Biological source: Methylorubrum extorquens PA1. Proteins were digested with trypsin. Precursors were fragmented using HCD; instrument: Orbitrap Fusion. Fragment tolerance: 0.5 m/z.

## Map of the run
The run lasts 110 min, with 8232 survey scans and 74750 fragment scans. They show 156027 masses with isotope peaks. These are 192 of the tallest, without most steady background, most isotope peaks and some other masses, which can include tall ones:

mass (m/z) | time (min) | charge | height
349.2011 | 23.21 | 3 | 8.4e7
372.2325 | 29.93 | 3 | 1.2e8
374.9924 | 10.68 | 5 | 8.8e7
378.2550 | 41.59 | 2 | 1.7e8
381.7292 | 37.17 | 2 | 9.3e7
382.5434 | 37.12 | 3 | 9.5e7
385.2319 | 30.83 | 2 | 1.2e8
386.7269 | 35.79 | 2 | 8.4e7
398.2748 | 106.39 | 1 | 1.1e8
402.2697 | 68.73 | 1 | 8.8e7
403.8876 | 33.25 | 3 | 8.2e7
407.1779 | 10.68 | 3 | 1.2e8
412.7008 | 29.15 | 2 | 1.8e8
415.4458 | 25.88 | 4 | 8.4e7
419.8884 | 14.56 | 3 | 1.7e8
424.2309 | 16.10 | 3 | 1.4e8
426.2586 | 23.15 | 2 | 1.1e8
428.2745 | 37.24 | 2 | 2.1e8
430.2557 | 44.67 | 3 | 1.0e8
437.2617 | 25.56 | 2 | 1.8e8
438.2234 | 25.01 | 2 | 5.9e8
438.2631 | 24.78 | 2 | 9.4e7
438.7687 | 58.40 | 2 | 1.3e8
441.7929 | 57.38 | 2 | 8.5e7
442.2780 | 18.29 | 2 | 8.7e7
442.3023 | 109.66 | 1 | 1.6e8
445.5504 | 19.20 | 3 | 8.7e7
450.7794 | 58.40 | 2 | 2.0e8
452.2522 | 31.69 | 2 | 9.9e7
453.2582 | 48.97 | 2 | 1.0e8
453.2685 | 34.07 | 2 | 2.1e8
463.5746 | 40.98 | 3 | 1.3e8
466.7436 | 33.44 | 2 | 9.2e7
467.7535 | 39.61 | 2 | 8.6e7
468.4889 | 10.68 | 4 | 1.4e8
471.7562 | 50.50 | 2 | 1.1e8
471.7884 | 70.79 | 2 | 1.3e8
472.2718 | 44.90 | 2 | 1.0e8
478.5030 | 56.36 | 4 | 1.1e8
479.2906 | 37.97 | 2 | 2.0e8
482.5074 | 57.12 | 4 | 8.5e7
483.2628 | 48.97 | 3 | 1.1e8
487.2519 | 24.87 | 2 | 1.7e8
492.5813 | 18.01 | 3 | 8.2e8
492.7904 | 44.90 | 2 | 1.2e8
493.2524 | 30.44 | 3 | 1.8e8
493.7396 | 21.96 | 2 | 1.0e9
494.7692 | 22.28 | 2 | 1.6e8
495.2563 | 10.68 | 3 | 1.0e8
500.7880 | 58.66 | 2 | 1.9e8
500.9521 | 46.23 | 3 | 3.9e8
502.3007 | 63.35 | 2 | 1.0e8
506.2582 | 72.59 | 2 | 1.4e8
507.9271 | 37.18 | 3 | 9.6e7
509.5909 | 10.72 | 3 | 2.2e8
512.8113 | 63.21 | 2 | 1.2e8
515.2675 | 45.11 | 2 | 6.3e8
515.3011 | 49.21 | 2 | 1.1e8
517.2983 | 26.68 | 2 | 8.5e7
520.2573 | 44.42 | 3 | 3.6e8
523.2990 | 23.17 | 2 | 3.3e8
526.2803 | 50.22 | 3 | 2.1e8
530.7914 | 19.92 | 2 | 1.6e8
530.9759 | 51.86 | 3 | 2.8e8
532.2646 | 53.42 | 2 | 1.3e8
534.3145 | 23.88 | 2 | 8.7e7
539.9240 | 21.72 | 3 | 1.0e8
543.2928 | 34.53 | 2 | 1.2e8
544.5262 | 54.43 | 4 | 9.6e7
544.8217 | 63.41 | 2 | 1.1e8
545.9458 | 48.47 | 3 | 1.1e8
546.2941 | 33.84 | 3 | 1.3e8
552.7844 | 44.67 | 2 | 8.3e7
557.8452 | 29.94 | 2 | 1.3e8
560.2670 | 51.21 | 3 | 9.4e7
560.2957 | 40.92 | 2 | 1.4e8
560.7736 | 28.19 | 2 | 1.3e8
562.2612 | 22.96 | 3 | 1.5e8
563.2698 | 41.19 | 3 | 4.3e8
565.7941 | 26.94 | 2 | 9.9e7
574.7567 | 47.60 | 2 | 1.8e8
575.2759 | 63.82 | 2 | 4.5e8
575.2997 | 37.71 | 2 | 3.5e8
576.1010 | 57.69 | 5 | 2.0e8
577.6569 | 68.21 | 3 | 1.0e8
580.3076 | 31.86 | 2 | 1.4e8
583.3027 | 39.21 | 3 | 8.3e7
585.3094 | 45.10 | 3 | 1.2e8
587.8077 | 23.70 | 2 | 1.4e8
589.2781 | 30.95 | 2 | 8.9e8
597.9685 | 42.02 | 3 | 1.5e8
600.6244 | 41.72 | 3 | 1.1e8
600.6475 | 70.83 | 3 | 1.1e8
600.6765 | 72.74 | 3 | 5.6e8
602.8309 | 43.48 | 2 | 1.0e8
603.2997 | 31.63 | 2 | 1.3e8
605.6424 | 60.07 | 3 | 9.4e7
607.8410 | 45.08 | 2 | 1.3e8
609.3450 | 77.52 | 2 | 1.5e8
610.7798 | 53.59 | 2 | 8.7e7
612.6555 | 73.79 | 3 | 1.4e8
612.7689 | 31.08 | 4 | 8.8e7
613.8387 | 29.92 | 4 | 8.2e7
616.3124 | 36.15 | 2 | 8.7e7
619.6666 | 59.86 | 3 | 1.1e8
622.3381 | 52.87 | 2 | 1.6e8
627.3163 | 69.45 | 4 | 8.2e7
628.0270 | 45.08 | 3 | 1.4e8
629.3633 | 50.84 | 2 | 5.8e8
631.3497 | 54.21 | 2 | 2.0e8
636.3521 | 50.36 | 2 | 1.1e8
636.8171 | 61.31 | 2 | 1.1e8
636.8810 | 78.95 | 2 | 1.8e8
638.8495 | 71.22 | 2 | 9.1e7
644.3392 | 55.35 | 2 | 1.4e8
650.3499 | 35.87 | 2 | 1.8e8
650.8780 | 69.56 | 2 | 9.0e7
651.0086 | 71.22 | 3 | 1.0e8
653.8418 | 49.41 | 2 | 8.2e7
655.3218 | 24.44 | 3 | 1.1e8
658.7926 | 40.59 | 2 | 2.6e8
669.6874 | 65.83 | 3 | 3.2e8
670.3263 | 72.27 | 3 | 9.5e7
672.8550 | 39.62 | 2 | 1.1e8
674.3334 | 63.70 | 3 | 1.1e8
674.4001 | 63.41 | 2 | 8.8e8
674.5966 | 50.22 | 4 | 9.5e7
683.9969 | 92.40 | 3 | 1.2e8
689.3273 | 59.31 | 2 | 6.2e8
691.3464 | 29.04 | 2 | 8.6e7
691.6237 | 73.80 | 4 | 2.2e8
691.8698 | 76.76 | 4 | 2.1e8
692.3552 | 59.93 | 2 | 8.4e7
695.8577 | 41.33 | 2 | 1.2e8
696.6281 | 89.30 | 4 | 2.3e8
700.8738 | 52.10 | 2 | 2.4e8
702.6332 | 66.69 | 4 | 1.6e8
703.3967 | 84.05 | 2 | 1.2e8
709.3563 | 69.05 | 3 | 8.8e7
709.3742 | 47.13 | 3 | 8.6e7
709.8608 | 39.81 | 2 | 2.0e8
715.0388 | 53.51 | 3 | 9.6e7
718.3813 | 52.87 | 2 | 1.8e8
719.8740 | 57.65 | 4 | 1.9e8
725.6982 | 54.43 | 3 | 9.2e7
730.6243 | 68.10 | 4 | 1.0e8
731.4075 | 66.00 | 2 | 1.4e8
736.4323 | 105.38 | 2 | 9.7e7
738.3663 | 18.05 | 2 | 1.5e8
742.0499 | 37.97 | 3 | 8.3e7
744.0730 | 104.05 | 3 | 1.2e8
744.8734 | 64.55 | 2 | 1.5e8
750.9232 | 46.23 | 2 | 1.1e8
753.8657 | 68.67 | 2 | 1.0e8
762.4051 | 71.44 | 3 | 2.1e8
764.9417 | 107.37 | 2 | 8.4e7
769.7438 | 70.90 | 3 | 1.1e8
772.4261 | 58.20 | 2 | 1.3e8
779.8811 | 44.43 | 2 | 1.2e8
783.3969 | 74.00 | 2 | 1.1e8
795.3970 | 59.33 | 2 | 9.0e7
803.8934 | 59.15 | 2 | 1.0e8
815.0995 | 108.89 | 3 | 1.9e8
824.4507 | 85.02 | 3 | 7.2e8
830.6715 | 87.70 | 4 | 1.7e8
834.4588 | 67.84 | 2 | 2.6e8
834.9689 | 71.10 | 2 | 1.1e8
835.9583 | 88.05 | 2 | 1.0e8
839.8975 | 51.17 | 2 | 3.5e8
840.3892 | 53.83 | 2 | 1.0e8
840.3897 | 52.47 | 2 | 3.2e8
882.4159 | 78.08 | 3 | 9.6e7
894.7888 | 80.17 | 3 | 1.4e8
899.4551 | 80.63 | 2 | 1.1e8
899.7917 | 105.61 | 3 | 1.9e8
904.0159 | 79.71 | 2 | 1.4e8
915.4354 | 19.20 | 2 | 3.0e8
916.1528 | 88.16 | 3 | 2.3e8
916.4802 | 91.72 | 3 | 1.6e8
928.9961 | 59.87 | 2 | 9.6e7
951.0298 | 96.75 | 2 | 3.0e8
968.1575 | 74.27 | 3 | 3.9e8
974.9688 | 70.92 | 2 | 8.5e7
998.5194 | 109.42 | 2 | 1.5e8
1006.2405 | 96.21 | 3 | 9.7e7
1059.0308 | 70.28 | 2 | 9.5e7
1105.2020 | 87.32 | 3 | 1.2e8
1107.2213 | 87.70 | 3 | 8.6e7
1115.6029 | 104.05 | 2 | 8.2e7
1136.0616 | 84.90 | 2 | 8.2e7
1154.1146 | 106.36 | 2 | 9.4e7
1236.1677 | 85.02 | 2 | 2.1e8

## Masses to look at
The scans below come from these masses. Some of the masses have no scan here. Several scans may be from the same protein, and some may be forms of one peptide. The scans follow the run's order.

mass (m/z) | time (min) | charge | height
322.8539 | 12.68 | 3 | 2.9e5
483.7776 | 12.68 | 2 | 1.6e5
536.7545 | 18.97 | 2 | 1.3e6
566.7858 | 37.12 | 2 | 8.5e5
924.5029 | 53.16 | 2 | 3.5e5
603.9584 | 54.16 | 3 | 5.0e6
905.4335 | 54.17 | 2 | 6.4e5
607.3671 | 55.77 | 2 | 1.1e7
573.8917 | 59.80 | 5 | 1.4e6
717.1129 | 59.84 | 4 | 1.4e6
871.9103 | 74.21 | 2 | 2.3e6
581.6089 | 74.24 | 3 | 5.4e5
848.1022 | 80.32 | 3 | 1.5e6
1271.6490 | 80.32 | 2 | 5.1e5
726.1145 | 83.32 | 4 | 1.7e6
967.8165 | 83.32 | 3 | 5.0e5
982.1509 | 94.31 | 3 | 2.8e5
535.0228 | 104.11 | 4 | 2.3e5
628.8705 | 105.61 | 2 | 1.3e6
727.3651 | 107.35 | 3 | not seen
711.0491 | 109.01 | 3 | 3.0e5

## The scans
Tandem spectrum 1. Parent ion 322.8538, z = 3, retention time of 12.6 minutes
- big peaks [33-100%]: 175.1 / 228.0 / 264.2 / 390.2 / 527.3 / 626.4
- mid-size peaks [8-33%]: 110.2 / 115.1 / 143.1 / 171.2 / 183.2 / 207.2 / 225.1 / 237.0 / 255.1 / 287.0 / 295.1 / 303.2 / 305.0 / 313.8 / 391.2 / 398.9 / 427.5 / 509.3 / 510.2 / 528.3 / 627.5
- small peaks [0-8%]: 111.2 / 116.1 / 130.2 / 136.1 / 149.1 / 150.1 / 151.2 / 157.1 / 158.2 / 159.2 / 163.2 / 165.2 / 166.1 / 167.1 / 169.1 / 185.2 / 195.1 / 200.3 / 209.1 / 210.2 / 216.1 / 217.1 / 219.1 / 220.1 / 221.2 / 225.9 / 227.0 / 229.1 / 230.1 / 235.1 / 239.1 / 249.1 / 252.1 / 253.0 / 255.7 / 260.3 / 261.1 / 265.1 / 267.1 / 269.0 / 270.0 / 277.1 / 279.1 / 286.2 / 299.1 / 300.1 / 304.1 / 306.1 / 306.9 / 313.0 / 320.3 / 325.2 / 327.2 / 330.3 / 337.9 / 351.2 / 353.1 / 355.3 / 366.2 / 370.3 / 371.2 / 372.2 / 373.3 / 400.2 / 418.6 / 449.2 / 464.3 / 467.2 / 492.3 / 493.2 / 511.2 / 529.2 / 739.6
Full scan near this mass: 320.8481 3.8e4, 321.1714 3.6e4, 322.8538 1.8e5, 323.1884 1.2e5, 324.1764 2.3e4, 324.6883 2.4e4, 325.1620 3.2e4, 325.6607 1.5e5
Sequences that fit: {"LGGLVHSQR": "99%"}
Matched peaks: 527.3 y_4; 264.2 y_4++; 390.2 y_3; 175.1 y_1; 626.4 y_5; 228.0 b_3; 528.3 y_4 13C; 110.2 Imm-H; 313.8 y_5++; 255.1 y_4-H2O++; 391.2 y_3 13C; 171.2 b_2 or b_4++; 509.3 y_4-H2O; 143.1 a_2; 303.2 y_2; 627.5 y_5 13C; 398.9 y_7++; 427.5 y_8++

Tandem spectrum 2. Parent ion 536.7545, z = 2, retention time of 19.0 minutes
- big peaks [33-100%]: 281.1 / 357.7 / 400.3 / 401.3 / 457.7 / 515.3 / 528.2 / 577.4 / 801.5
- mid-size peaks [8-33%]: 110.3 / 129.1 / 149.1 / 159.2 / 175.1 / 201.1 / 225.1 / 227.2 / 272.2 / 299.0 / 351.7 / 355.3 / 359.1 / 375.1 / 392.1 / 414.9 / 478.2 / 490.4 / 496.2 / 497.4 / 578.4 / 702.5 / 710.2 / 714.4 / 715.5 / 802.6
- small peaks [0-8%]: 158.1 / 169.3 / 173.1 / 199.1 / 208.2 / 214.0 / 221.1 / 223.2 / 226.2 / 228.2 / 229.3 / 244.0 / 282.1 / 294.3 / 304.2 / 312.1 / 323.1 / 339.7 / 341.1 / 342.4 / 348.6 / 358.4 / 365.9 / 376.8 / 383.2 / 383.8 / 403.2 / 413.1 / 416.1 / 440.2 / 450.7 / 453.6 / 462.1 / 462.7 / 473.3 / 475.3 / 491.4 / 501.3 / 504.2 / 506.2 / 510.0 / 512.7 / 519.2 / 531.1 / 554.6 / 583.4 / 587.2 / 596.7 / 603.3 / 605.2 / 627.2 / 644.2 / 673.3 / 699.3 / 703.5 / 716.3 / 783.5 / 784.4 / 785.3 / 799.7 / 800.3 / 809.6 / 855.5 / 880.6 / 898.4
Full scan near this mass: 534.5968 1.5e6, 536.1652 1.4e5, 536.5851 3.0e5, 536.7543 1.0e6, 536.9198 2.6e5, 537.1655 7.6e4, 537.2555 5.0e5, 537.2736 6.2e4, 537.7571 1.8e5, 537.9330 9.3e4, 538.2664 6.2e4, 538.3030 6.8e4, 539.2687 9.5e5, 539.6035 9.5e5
Sequences that fit: {"[Carbamyl]-DISHSSVER": "80%", "other": "20%"}
Matched peaks: 577.4 y_5; 528.2 precursor-H2O++; 457.7 y_8++; 401.3 y_7++; 801.5 y_7; 357.7 y_6++; 714.4 y_6; 490.4 y_4; 715.5 y_6 13C; 175.1 y_1; 272.2 b_2; 578.4 y_5 13C; 496.2 b_4; 110.3 Imm-H; 359.1 b_3; 802.6 y_7 13C; 159.2 b_1; 478.2 b_4-H2O; 783.5 y_7-H2O; 304.2 y_2; 491.4 y_4 13C; 898.4 b_8; 403.2 y_3; 158.1 y_1-NH3; 583.4 b_5

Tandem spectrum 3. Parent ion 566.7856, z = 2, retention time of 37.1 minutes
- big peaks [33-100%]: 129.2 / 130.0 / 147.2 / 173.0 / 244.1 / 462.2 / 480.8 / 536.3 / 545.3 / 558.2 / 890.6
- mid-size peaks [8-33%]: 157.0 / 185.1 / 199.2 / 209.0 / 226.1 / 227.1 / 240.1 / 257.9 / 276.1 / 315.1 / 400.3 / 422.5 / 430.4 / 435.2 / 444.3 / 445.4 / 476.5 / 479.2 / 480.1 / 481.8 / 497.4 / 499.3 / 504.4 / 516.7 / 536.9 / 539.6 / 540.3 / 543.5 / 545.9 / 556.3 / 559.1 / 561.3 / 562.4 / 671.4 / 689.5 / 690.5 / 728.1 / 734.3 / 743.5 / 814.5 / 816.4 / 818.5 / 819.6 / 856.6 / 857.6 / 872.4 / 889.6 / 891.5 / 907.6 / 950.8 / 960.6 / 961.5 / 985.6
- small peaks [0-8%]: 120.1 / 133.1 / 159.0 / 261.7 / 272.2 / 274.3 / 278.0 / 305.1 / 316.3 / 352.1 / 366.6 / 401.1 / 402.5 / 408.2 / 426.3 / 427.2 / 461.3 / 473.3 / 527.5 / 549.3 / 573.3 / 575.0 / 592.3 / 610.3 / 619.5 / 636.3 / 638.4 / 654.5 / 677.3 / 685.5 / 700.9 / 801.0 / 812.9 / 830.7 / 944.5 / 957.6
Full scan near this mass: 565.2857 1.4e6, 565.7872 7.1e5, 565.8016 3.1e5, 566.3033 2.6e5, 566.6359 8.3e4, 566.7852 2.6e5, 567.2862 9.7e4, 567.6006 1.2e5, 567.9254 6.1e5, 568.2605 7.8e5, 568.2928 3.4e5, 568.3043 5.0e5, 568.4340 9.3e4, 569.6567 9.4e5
Sequences that fit: {"[Carbamidomethyl]-DAAEKVWEK": "90%"}
Matched peaks: 558.2 precursor-H2O++; 480.8 y_8++; 129.2 y_1-H2O; 244.1 b_2; 173.0 b_1; 147.2 y_1; 462.2 y_3; 561.3 y_4; 689.5 y_5; 889.6 y_7; 671.4 b_6; 818.5 y_6; 445.4 y_7++ or y_3-NH3; 315.1 b_3; 960.6 y_8; 226.1 b_2-H2O; 444.3 b_4 or y_3-H2O; 276.1 y_2; 690.5 y_5 13C; 961.5 y_8 13C; 819.6 y_6 13C; 426.3 b_4-H2O; 654.5 b_6-NH3; 159.0 Imm-W

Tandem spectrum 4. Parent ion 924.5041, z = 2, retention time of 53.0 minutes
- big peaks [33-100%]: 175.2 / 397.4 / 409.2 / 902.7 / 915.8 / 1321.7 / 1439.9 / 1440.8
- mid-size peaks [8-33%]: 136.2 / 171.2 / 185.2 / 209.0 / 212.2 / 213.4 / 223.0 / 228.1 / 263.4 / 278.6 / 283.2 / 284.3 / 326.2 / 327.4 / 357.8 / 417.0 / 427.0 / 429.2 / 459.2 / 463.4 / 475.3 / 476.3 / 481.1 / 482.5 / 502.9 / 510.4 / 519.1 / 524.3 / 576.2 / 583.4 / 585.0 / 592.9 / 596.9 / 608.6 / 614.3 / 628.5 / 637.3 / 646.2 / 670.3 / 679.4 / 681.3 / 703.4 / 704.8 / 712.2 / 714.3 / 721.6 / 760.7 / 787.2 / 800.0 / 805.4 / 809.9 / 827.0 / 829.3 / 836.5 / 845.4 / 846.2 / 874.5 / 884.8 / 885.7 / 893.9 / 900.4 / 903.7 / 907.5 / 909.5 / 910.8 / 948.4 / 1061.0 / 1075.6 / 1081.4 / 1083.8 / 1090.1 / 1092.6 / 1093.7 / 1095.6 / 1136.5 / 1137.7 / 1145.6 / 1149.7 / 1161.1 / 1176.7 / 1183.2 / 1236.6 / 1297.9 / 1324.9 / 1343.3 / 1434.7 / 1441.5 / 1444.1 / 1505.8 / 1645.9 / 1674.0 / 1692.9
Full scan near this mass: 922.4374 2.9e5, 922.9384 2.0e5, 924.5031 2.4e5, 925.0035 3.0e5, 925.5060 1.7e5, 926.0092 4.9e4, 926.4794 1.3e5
Sequences that fit: {"VLLALTQGGVSREDAYR": "99%"}
Matched peaks: 409.2 y_3; 1439.9 b_14; 915.8 precursor-H2O++; 1321.7 y_12-NH3; 175.2 y_1; 1440.8 b_14 13C; 397.4 b_4; 185.2 a_2; 1324.9 b_13; 1674.0 b_16; 721.6 b_7-H2O; 1092.6 y_10-NH3; 1505.8 y_14-NH3; 510.4 b_5; 136.2 Imm-Y; 213.4 b_2; 524.3 y_4; 1093.7 y_10-NH3 13C; 482.5 a_5

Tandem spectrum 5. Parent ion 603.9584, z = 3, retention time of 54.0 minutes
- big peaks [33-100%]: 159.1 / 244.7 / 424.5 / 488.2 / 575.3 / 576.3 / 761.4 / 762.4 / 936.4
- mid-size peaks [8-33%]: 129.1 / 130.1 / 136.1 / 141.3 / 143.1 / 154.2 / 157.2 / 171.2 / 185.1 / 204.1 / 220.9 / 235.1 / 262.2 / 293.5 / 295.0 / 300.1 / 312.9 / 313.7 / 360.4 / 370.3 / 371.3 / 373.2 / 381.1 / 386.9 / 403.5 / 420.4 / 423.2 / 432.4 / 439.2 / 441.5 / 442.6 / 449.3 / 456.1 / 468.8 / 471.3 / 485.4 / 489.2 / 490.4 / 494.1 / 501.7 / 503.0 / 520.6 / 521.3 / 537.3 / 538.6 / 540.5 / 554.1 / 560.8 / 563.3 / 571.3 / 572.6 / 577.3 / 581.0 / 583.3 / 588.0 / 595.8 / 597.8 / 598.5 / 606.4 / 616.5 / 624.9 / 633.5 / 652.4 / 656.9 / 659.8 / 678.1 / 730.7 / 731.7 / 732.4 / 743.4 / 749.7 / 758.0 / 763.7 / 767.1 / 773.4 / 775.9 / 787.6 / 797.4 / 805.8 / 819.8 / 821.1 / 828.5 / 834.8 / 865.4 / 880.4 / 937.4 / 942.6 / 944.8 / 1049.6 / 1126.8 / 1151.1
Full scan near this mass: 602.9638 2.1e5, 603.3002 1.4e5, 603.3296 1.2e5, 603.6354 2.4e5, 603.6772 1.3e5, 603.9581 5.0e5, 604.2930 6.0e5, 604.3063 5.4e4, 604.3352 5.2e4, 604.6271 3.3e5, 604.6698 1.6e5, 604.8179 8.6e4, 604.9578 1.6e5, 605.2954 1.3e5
Sequences that fit: {"YSRPEMTAIWSPESR": "99%"}
Matched peaks: 761.4 y_6; 488.2 y_4; 575.3 y_5; 159.1 Imm-W; 424.5 b_7-H2O++; 936.4 b_8; 244.7 y_4++; 1049.6 b_9; 262.2 y_2; 136.1 Imm-Y; 937.4 b_8 13C; 468.8 b_8++; 489.2 y_4 13C; 865.4 b_7; 471.3 y_4-NH3; 157.2 y_1-H2O; 204.1 b_3++; 373.2 y_3-H2O

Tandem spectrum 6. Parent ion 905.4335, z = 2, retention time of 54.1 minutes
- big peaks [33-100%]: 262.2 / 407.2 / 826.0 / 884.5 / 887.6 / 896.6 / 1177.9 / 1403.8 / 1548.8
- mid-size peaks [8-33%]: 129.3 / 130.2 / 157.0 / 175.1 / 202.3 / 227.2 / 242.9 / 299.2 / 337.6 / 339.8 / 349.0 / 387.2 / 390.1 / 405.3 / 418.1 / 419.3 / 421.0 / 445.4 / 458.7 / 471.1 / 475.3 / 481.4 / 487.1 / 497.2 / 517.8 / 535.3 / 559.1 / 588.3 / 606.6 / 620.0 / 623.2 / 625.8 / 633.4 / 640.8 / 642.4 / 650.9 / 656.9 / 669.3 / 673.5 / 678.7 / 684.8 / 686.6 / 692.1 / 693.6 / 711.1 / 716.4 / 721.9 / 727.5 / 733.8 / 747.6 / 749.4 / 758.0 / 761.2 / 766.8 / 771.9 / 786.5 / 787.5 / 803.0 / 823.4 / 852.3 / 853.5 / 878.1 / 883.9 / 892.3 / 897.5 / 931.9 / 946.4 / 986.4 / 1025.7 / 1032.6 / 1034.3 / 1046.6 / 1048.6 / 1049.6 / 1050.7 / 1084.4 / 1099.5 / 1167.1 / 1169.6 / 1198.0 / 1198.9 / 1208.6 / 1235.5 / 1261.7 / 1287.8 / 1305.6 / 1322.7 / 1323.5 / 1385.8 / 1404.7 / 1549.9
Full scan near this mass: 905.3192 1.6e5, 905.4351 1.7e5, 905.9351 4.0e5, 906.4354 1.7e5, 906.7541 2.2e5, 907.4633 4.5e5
Sequences that fit: {"YSRPEMTAIWSPESR": "99%"}
Matched peaks: 896.6 precursor-H2O++; 1548.8 b_13; 262.2 y_2; 1403.8 y_12; 1177.9 y_10; 407.2 b_3; 1235.5 b_10; 1404.7 y_12 13C; 1049.6 b_9; 633.4 b_5; 1050.7 b_9 13C; 175.1 y_1; 1305.6 b_11-NH3; 1322.7 b_11; 1032.6 b_9-NH3; 390.1 b_3-NH3; 1549.9 b_13 13C; 1046.6 y_9; 1323.5 b_11 13C

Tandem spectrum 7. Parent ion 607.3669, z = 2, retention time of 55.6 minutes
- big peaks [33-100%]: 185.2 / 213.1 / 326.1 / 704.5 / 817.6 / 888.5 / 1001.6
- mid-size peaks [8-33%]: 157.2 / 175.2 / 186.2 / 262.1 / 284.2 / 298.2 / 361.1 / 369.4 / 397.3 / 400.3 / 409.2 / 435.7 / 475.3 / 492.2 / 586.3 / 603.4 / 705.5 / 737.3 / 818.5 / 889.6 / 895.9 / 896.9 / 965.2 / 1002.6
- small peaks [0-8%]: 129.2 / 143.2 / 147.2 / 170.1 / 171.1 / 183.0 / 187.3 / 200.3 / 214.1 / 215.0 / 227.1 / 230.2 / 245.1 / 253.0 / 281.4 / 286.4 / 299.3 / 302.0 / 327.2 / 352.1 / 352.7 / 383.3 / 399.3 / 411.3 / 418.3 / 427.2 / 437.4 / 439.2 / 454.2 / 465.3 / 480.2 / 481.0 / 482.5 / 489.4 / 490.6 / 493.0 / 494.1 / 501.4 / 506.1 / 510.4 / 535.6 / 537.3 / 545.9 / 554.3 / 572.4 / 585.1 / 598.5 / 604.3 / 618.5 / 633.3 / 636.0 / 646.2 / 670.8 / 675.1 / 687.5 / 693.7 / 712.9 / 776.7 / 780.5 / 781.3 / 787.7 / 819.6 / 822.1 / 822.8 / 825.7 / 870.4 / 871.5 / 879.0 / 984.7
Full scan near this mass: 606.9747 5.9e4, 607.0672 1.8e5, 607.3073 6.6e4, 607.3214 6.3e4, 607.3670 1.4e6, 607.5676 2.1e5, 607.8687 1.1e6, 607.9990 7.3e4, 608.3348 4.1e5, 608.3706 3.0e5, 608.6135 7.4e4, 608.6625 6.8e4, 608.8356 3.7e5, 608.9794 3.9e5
Against scan 4, this peptide measures about 634.27 Da lighter. Recurring here: scan 4's b_2, b_4, b_5 and y_1.
Sequences that fit: {"VLLALTQGGVSR": "99%"}
Matched peaks: 213.1 b_2; 704.5 y_7; 185.2 a_2; 888.5 y_9; 817.6 y_8; 1001.6 y_10; 326.1 b_3; 475.3 y_5; 705.5 y_7 13C; 603.4 y_6; 397.3 b_4; 175.2 y_1; 298.2 a_3; 409.2 y_8++; 586.3 y_6-NH3; 400.3 y_4-H2O or y_8-H2O++; 262.1 y_2; 435.7 y_9-H2O++; 818.5 y_8 13C; 369.4 a_4; 1002.6 y_10 13C; 889.6 y_9 13C; 157.2 y_1-H2O; 418.3 y_4; 604.3 y_6 13C; 510.4 b_5; 245.1 y_2-NH3

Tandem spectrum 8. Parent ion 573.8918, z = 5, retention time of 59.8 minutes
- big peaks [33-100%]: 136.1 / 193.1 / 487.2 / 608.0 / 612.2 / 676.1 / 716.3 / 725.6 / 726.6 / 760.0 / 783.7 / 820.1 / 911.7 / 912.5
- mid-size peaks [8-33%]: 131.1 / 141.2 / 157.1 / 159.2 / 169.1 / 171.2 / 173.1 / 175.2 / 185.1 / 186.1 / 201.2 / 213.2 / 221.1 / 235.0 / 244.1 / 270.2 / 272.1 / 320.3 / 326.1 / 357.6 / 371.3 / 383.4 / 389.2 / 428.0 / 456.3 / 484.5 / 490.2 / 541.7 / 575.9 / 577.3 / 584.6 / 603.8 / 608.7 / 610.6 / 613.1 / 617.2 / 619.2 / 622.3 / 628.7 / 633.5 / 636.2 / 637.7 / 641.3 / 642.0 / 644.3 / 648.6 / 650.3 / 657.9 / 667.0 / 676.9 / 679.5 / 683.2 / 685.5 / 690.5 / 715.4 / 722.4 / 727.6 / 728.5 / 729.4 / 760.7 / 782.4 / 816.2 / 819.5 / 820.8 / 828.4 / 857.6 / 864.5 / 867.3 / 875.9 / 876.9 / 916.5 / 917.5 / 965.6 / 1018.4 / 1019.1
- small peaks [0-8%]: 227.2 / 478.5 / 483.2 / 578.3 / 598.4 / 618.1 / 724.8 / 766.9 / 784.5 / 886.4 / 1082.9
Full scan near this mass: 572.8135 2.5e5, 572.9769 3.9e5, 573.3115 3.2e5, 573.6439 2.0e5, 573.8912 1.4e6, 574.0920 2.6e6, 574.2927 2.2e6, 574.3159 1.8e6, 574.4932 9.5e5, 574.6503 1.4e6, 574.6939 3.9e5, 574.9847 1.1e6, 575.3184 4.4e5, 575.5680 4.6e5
Sequences that fit: {"GYVTPALENVALWHERDISHSSVER": "99%"}
Matched peaks: 911.7 y_15++; 193.1 a_2; 760.0 y_19+++; 136.1 Imm-Y; 783.7 y_20+++; 608.0 y_15+++; 221.1 b_2; 722.4 y_18+++; 159.2 Imm-W; 875.9 y_14++; 819.5 y_13++; 577.3 y_5; 175.2 y_1; 157.1 y_1-H2O; 320.3 b_3; 490.2 y_4; 784.5 y_7-NH3; 1082.9 y_18++; 578.3 y_5 13C

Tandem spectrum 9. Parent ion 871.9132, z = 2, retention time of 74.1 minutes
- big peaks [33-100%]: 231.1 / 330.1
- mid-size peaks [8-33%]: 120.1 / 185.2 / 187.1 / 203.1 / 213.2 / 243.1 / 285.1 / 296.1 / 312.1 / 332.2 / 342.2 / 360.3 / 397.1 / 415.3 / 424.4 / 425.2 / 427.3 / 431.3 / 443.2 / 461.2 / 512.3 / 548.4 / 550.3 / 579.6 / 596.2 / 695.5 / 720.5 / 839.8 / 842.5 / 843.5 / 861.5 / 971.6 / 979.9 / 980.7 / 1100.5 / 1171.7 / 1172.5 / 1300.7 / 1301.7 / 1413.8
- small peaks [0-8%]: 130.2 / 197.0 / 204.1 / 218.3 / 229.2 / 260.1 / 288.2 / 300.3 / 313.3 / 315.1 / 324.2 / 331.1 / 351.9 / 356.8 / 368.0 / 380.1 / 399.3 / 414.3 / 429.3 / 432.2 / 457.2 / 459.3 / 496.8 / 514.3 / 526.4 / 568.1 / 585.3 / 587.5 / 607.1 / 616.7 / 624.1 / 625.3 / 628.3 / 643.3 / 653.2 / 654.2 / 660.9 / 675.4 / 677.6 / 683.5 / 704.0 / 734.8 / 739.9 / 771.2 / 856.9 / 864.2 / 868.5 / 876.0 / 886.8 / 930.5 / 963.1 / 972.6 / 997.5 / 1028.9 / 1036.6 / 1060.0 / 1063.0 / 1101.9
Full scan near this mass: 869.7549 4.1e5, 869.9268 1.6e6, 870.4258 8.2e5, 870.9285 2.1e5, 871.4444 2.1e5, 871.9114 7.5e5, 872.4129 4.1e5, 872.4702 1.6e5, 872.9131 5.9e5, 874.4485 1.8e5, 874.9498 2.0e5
Sequences that fit: {"TEVLEAEEFFSEGQK": "99%"}
Matched peaks: 330.1 b_3; 231.1 b_2; 1300.7 y_11; 695.5 y_6; 842.5 y_7; 1100.5 y_9; 203.1 a_2; 971.6 y_8; 312.1 b_3-H2O; 548.4 y_5; 443.2 b_4 or y_4-H2O; 843.5 y_7 13C; 461.2 y_4; 1171.7 y_10; 213.2 b_2-H2O; 332.2 y_3; 415.3 a_4; 425.2 b_4-H2O; 1413.8 y_12; 120.1 Imm-F; 1301.7 y_11 13C; 1172.5 y_10 13C; 643.3 b_6; 315.1 y_3-NH3; 130.2 y_1-NH3; 972.6 y_8 13C

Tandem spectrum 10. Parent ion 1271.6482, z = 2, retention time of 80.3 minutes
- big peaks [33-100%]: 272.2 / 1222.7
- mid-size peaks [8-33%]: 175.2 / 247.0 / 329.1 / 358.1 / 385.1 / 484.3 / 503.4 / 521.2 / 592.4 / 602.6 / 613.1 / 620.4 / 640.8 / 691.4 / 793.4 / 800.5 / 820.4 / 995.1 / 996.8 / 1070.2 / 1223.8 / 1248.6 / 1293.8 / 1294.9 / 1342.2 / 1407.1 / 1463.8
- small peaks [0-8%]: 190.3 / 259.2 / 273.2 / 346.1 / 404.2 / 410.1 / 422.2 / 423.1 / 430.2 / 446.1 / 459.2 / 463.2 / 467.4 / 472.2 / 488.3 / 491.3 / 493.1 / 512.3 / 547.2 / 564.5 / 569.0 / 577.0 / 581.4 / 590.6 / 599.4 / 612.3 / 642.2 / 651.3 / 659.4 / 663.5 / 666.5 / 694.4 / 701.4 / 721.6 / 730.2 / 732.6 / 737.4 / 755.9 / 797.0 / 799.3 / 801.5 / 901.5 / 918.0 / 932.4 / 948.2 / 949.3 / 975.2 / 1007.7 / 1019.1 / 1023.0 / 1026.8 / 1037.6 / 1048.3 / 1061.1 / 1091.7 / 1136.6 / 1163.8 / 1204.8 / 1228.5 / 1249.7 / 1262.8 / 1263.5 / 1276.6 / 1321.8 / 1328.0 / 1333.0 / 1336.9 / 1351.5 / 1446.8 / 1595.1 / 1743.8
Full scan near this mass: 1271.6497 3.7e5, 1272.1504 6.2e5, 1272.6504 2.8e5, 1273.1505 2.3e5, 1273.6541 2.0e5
Sequences that fit: {"VEEYVAEQMGLAPEPVSTQVIPR": "99%"}
Matched peaks: 1222.7 y_11; 272.2 y_2; 1293.8 y_12; 1223.8 y_11 13C; 385.1 y_3; 592.4 a_5; 521.2 b_4; 800.5 y_7; 484.3 y_4; 503.4 b_4-H2O; 1463.8 y_14; 691.4 b_6; 358.1 b_3; 820.4 b_7; 620.4 b_5; 1294.9 y_12 13C; 996.8 y_9; 175.2 y_1; 612.3 y_5; 1136.6 b_10; 1262.8 precursor-H2O++; 1446.8 y_14-NH3; 663.5 a_6; 801.5 y_7 13C; 732.6 y_14++

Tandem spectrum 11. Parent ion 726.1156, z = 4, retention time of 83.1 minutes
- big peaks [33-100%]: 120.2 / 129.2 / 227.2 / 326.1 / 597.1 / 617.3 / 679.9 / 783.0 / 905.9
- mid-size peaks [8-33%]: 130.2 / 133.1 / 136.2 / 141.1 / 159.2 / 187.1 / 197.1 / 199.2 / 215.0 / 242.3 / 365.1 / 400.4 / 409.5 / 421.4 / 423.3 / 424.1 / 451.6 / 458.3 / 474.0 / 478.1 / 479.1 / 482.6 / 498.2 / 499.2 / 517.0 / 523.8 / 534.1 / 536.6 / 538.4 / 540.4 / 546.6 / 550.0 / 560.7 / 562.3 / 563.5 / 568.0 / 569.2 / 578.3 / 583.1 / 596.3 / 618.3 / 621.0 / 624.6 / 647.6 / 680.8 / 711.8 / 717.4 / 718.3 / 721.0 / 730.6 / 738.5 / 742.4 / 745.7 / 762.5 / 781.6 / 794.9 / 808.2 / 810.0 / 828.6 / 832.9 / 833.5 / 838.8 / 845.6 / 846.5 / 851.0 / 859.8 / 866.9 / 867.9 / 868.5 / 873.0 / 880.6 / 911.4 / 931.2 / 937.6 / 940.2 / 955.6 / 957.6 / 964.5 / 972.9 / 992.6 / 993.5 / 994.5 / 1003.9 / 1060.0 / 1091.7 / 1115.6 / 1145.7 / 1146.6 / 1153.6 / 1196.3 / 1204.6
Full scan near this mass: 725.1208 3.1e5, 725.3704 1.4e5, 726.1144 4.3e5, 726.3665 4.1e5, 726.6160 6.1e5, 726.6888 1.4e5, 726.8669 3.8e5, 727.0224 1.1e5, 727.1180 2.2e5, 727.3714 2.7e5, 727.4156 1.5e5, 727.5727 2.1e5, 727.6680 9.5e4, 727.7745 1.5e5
Sequences that fit: {"ADPEVTAVLKPEQIEEC[Carbamidomethyl]FDLGYHLK": "99%"}
Matched peaks: 905.9 y_23+++; 617.3 y_5; 120.2 Imm-F; 129.2 y_1-H2O; 845.6 y_7; 187.1 b_2; 730.6 y_6; 159.2 a_2; 1060.0 y_17++; 955.6 b_17++; 762.5 y_12++; 242.3 y_2-H2O; 992.6 y_8; 846.5 y_7 13C; 1003.9 y_16++; 136.2 Imm-Y; 618.3 y_5 13C

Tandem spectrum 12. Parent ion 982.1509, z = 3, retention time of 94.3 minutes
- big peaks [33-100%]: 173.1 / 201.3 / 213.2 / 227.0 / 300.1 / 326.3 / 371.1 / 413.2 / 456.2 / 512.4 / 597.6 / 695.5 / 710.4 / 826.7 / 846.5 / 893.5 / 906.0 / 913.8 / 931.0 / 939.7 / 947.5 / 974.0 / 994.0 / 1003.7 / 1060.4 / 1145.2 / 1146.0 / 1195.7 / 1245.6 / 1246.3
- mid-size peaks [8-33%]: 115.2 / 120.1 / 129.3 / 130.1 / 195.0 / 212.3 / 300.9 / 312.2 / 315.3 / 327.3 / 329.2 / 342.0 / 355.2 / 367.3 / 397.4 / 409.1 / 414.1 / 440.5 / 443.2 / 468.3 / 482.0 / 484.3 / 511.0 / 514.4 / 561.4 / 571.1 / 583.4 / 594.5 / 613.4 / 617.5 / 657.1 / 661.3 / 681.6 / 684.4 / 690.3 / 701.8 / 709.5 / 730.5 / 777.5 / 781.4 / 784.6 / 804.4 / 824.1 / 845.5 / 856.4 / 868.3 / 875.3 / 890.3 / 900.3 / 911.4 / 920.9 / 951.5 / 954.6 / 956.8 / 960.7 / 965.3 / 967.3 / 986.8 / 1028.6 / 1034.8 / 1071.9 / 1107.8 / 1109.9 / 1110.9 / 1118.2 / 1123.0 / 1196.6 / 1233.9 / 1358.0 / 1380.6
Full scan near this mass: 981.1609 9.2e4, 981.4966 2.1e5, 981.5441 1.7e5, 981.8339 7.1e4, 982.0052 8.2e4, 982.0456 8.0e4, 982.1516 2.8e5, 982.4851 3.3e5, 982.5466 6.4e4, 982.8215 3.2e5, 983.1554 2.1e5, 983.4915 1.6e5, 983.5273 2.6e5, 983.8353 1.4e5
Relative to scan 11, the neutral mass is about 43.00 Da heavier. Shared peaks include that scan's y_5, y_6, y_7, y_16++, y_17++ and y_23+++.
Sequences that fit: {"[Carbamyl]-ADPEVTAVLKPEQIEEC[Carbamidomethyl]FDLGYHLK": "75%", "other": "25%"}
Matched peaks: 1145.2 y_19++; 906.0 y_23+++; 939.7 y_15++; 1195.7 y_20++; 1245.6 y_21++; 1003.7 y_16++; 456.2 b_4; 1060.4 y_17++; 826.7 y_13++; 1109.9 y_18++; 115.2 b_1; 730.5 y_6; 845.5 y_7; 617.5 y_5; 594.5 y_14+++; 397.4 y_3; 120.1 Imm-F

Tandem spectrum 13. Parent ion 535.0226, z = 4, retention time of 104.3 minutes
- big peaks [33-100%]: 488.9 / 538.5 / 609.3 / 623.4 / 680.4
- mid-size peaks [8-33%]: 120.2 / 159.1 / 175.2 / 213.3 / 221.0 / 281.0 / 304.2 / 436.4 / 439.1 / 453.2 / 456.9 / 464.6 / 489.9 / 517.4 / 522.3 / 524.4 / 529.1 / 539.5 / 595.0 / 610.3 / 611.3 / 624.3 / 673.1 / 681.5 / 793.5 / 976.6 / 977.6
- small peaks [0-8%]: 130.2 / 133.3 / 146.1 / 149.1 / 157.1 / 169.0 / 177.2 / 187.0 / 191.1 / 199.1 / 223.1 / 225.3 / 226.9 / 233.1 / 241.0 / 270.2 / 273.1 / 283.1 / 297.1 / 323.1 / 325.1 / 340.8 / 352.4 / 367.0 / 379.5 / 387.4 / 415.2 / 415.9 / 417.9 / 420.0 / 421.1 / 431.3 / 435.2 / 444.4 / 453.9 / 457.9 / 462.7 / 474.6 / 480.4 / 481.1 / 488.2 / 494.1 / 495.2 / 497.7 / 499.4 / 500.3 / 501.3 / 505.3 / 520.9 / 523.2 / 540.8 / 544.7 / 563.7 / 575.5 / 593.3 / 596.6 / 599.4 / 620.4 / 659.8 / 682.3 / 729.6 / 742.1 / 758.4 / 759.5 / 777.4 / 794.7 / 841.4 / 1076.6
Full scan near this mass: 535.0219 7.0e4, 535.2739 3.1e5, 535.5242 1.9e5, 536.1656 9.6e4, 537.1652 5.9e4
Sequences that fit: {"DRHAMFFAVLGVIASSMER": "99%"}
Matched peaks: 488.9 b_8++; 623.4 b_11++; 538.5 b_9++; 680.4 y_6; 609.3 y_5; 673.1 b_12++; 976.6 b_8; 453.2 b_7++; 610.3 y_5 13C; 522.3 y_4; 793.5 y_7; 977.6 b_8 13C; 175.2 y_1; 304.2 y_2; 595.0 b_10++; 681.5 y_6 13C; 120.2 Imm-F; 758.4 b_6; 505.3 y_4-NH3; 435.2 y_3; 794.7 y_7 13C; 593.3 b_5-H2O; 523.2 y_4 13C; 759.5 b_6 13C

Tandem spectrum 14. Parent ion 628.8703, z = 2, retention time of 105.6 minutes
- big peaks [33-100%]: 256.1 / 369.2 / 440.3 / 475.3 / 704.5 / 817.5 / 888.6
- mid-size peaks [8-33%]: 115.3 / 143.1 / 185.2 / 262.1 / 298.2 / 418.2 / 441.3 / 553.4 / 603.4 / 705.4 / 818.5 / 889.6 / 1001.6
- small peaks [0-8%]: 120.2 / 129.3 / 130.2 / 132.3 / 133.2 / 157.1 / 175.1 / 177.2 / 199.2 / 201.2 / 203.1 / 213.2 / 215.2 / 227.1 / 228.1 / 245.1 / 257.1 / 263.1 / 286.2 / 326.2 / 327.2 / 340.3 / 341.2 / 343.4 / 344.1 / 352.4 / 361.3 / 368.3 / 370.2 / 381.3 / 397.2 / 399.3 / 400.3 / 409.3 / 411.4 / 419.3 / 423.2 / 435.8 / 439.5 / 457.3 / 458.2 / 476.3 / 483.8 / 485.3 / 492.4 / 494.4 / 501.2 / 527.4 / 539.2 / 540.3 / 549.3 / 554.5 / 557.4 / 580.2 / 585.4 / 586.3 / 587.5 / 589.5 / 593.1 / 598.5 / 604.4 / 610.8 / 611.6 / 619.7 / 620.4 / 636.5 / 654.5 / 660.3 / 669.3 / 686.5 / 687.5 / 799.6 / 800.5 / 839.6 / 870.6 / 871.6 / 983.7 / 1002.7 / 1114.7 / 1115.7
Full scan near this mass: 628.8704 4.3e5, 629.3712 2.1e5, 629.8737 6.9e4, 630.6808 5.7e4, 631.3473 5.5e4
Relative to scan 7, the neutral mass is about 43.01 Da heavier. Shared peaks include that scan's y_2, y_4, y_5, y_6, y_7, y_8, y_9 and y_10. Shifted by that mass: that scan's b_2 to 256.1, b_3 to 369.2, b_4 to 440.3, b_5 to 553.4.
Sequences that fit: {"[Carbamyl]-VLLALTQGGVSR": "90%"}
Matched peaks: 256.1 b_2; 369.2 b_3; 704.5 y_7; 440.3 b_4; 888.6 y_9; 817.5 y_8; 475.3 y_5; 603.4 y_6; 143.1 b_1; 889.6 y_9 13C; 1001.6 y_10; 262.1 y_2; 705.4 y_7 13C; 818.5 y_8 13C; 115.3 a_1; 418.2 y_4; 553.4 b_5; 441.3 b_4 13C; 370.2 b_3 13C; 476.3 y_5 13C; 870.6 y_9-H2O; 175.1 y_1; 361.3 y_3; 799.6 y_8-H2O; 604.4 y_6 13C; 654.5 b_6; 586.3 y_6-NH3; 1002.7 y_10 13C; 1114.7 y_11; 636.5 b_6-H2O; 341.2 a_3; 871.6 y_9-H2O 13C; 585.4 y_6-H2O; 157.1 y_1-H2O; 839.6 b_8; 419.3 y_4 13C; 554.5 b_5 13C; 587.5 y_6-NH3 13C; 1115.7 y_11 13C

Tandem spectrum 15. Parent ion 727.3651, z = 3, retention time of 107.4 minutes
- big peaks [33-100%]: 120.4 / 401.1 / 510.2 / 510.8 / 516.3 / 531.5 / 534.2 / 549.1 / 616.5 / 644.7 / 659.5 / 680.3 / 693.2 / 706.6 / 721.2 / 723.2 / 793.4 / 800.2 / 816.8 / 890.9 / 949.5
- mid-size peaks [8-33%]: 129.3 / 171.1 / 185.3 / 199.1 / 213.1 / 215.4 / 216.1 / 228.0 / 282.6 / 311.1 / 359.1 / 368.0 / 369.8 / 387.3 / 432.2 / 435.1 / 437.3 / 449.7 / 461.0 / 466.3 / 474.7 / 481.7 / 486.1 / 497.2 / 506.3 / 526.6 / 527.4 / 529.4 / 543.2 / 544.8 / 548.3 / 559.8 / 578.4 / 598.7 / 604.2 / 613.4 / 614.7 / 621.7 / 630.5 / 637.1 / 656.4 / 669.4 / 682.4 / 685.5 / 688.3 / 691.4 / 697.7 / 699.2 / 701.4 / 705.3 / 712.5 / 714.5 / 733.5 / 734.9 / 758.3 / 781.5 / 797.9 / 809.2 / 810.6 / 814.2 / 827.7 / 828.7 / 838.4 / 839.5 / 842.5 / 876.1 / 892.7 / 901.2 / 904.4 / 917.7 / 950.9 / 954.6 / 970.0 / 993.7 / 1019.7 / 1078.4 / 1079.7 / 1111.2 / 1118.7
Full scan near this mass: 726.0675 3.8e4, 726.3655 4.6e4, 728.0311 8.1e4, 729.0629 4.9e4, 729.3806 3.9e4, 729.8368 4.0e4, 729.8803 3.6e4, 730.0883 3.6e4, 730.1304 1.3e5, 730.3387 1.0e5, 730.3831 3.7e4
Sequences that fit: no peptide assigned

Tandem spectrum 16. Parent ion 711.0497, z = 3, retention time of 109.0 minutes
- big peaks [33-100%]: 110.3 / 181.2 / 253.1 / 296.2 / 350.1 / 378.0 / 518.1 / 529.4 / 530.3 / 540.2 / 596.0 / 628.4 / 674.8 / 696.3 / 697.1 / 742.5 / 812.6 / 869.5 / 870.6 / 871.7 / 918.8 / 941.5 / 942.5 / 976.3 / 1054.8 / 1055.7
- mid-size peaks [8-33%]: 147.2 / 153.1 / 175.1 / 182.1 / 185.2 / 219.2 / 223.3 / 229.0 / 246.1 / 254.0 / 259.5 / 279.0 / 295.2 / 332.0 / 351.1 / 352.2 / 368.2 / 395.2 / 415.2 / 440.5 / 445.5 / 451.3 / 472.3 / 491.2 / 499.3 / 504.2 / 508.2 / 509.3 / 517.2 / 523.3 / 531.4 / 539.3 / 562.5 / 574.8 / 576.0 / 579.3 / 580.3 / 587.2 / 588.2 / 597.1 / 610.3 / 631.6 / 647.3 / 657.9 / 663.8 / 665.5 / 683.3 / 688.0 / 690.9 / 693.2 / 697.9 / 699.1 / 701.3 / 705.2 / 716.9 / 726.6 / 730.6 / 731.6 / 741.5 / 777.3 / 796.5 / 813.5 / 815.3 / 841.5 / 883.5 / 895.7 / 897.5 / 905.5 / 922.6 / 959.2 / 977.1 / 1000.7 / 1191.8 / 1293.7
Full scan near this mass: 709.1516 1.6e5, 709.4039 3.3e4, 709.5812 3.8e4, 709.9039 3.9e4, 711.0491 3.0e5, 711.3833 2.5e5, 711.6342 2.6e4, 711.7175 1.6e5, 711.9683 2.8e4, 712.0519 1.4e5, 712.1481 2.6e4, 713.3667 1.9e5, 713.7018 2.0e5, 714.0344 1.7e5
Sequences that fit: {"[Carbamyl]-HDVIAFLTHLAEIVGPEAR": "85%", "other": "15%"}
Matched peaks: 941.5 y_9; 976.3 y_18++; 942.5 y_9 13C; 870.6 y_8; 110.3 Imm-H; 529.4 y_5; 812.6 y_15++; 628.4 y_6; 1054.8 y_10; 296.2 b_2; 696.3 b_12++; 596.0 b_10++; 918.8 y_17++; 1055.7 y_10 13C; 181.2 b_1; 871.7 y_8 13C; 153.1 a_1; 395.2 b_3; 741.5 y_7; 705.2 precursor-H2O+++; 175.1 y_1; 631.6 b_11++; 777.3 y_14++; 1191.8 y_11; 539.3 b_9++; 726.6 b_6; 472.3 y_4; 922.6 b_8-H2O

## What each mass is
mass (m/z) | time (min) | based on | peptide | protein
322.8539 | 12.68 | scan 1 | LGGLVHSQR | Adenylosuccinate lyase (A0AAX3WLQ6)
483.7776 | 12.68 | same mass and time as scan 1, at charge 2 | LGGLVHSQR | Adenylosuccinate lyase (A0AAX3WLQ6)
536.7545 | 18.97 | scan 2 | [Carbamyl]-DISHSSVER (uncertain) | Adenylosuccinate lyase (A0AAX3WLQ6), if the peptide is right
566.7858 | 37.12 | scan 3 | [Carbamidomethyl]-DAAEKVWEK | Adenylosuccinate lyase (A0AAX3WLQ6)
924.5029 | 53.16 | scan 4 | VLLALTQGGVSREDAYR | Adenylosuccinate lyase (A0AAX3WLQ6)
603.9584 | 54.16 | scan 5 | YSRPEMTAIWSPESR | Adenylosuccinate lyase (A0AAX3WLQ6)
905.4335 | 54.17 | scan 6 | YSRPEMTAIWSPESR | Adenylosuccinate lyase (A0AAX3WLQ6)
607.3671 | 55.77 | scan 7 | VLLALTQGGVSR | Adenylosuccinate lyase (A0AAX3WLQ6)
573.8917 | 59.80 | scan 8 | GYVTPALENVALWHERDISHSSVER | Adenylosuccinate lyase (A0AAX3WLQ6)
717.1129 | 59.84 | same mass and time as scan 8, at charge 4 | GYVTPALENVALWHERDISHSSVER | Adenylosuccinate lyase (A0AAX3WLQ6)
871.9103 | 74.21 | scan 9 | TEVLEAEEFFSEGQK | Adenylosuccinate lyase (A0AAX3WLQ6)
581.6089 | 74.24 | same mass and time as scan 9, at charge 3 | TEVLEAEEFFSEGQK | Adenylosuccinate lyase (A0AAX3WLQ6)
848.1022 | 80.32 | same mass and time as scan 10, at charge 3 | VEEYVAEQMGLAPEPVSTQVIPR | Adenylosuccinate lyase (A0AAX3WLQ6)
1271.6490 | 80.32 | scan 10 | VEEYVAEQMGLAPEPVSTQVIPR | Adenylosuccinate lyase (A0AAX3WLQ6)
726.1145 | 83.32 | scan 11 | ADPEVTAVLKPEQIEEC[Carbamidomethyl]FDLGYHLK | Adenylosuccinate lyase (A0AAX3WLQ6)
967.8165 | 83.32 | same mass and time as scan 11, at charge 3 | ADPEVTAVLKPEQIEEC[Carbamidomethyl]FDLGYHLK | Adenylosuccinate lyase (A0AAX3WLQ6)
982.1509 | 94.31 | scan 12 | [Carbamyl]-ADPEVTAVLKPEQIEEC[Carbamidomethyl]FDLGYHLK (uncertain) | Adenylosuccinate lyase (A0AAX3WLQ6), if the peptide is right
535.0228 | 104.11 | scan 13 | DRHAMFFAVLGVIASSMER | Adenylosuccinate lyase (A0AAX3WLQ6)
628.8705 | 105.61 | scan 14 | [Carbamyl]-VLLALTQGGVSR | Adenylosuccinate lyase (A0AAX3WLQ6)
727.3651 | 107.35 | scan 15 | unknown | -
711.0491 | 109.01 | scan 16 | [Carbamyl]-HDVIAFLTHLAEIVGPEAR | Adenylosuccinate lyase (A0AAX3WLQ6)

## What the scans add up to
- Scans 1, 3, 4, 5, 6, 7, 8, 9, 10, 11, 13, 14 and 16: 11 peptides of Adenylosuccinate lyase (KEC54_04990, A0AAX3WLQ6, Methylorubrum extorquens). These scans cover residues 5-19, 43-51, 71-89, 197-238, 249-263, 289-313, 351-376 and 398-422 of its 435 residues. Scans 2 and 12 may belong here too.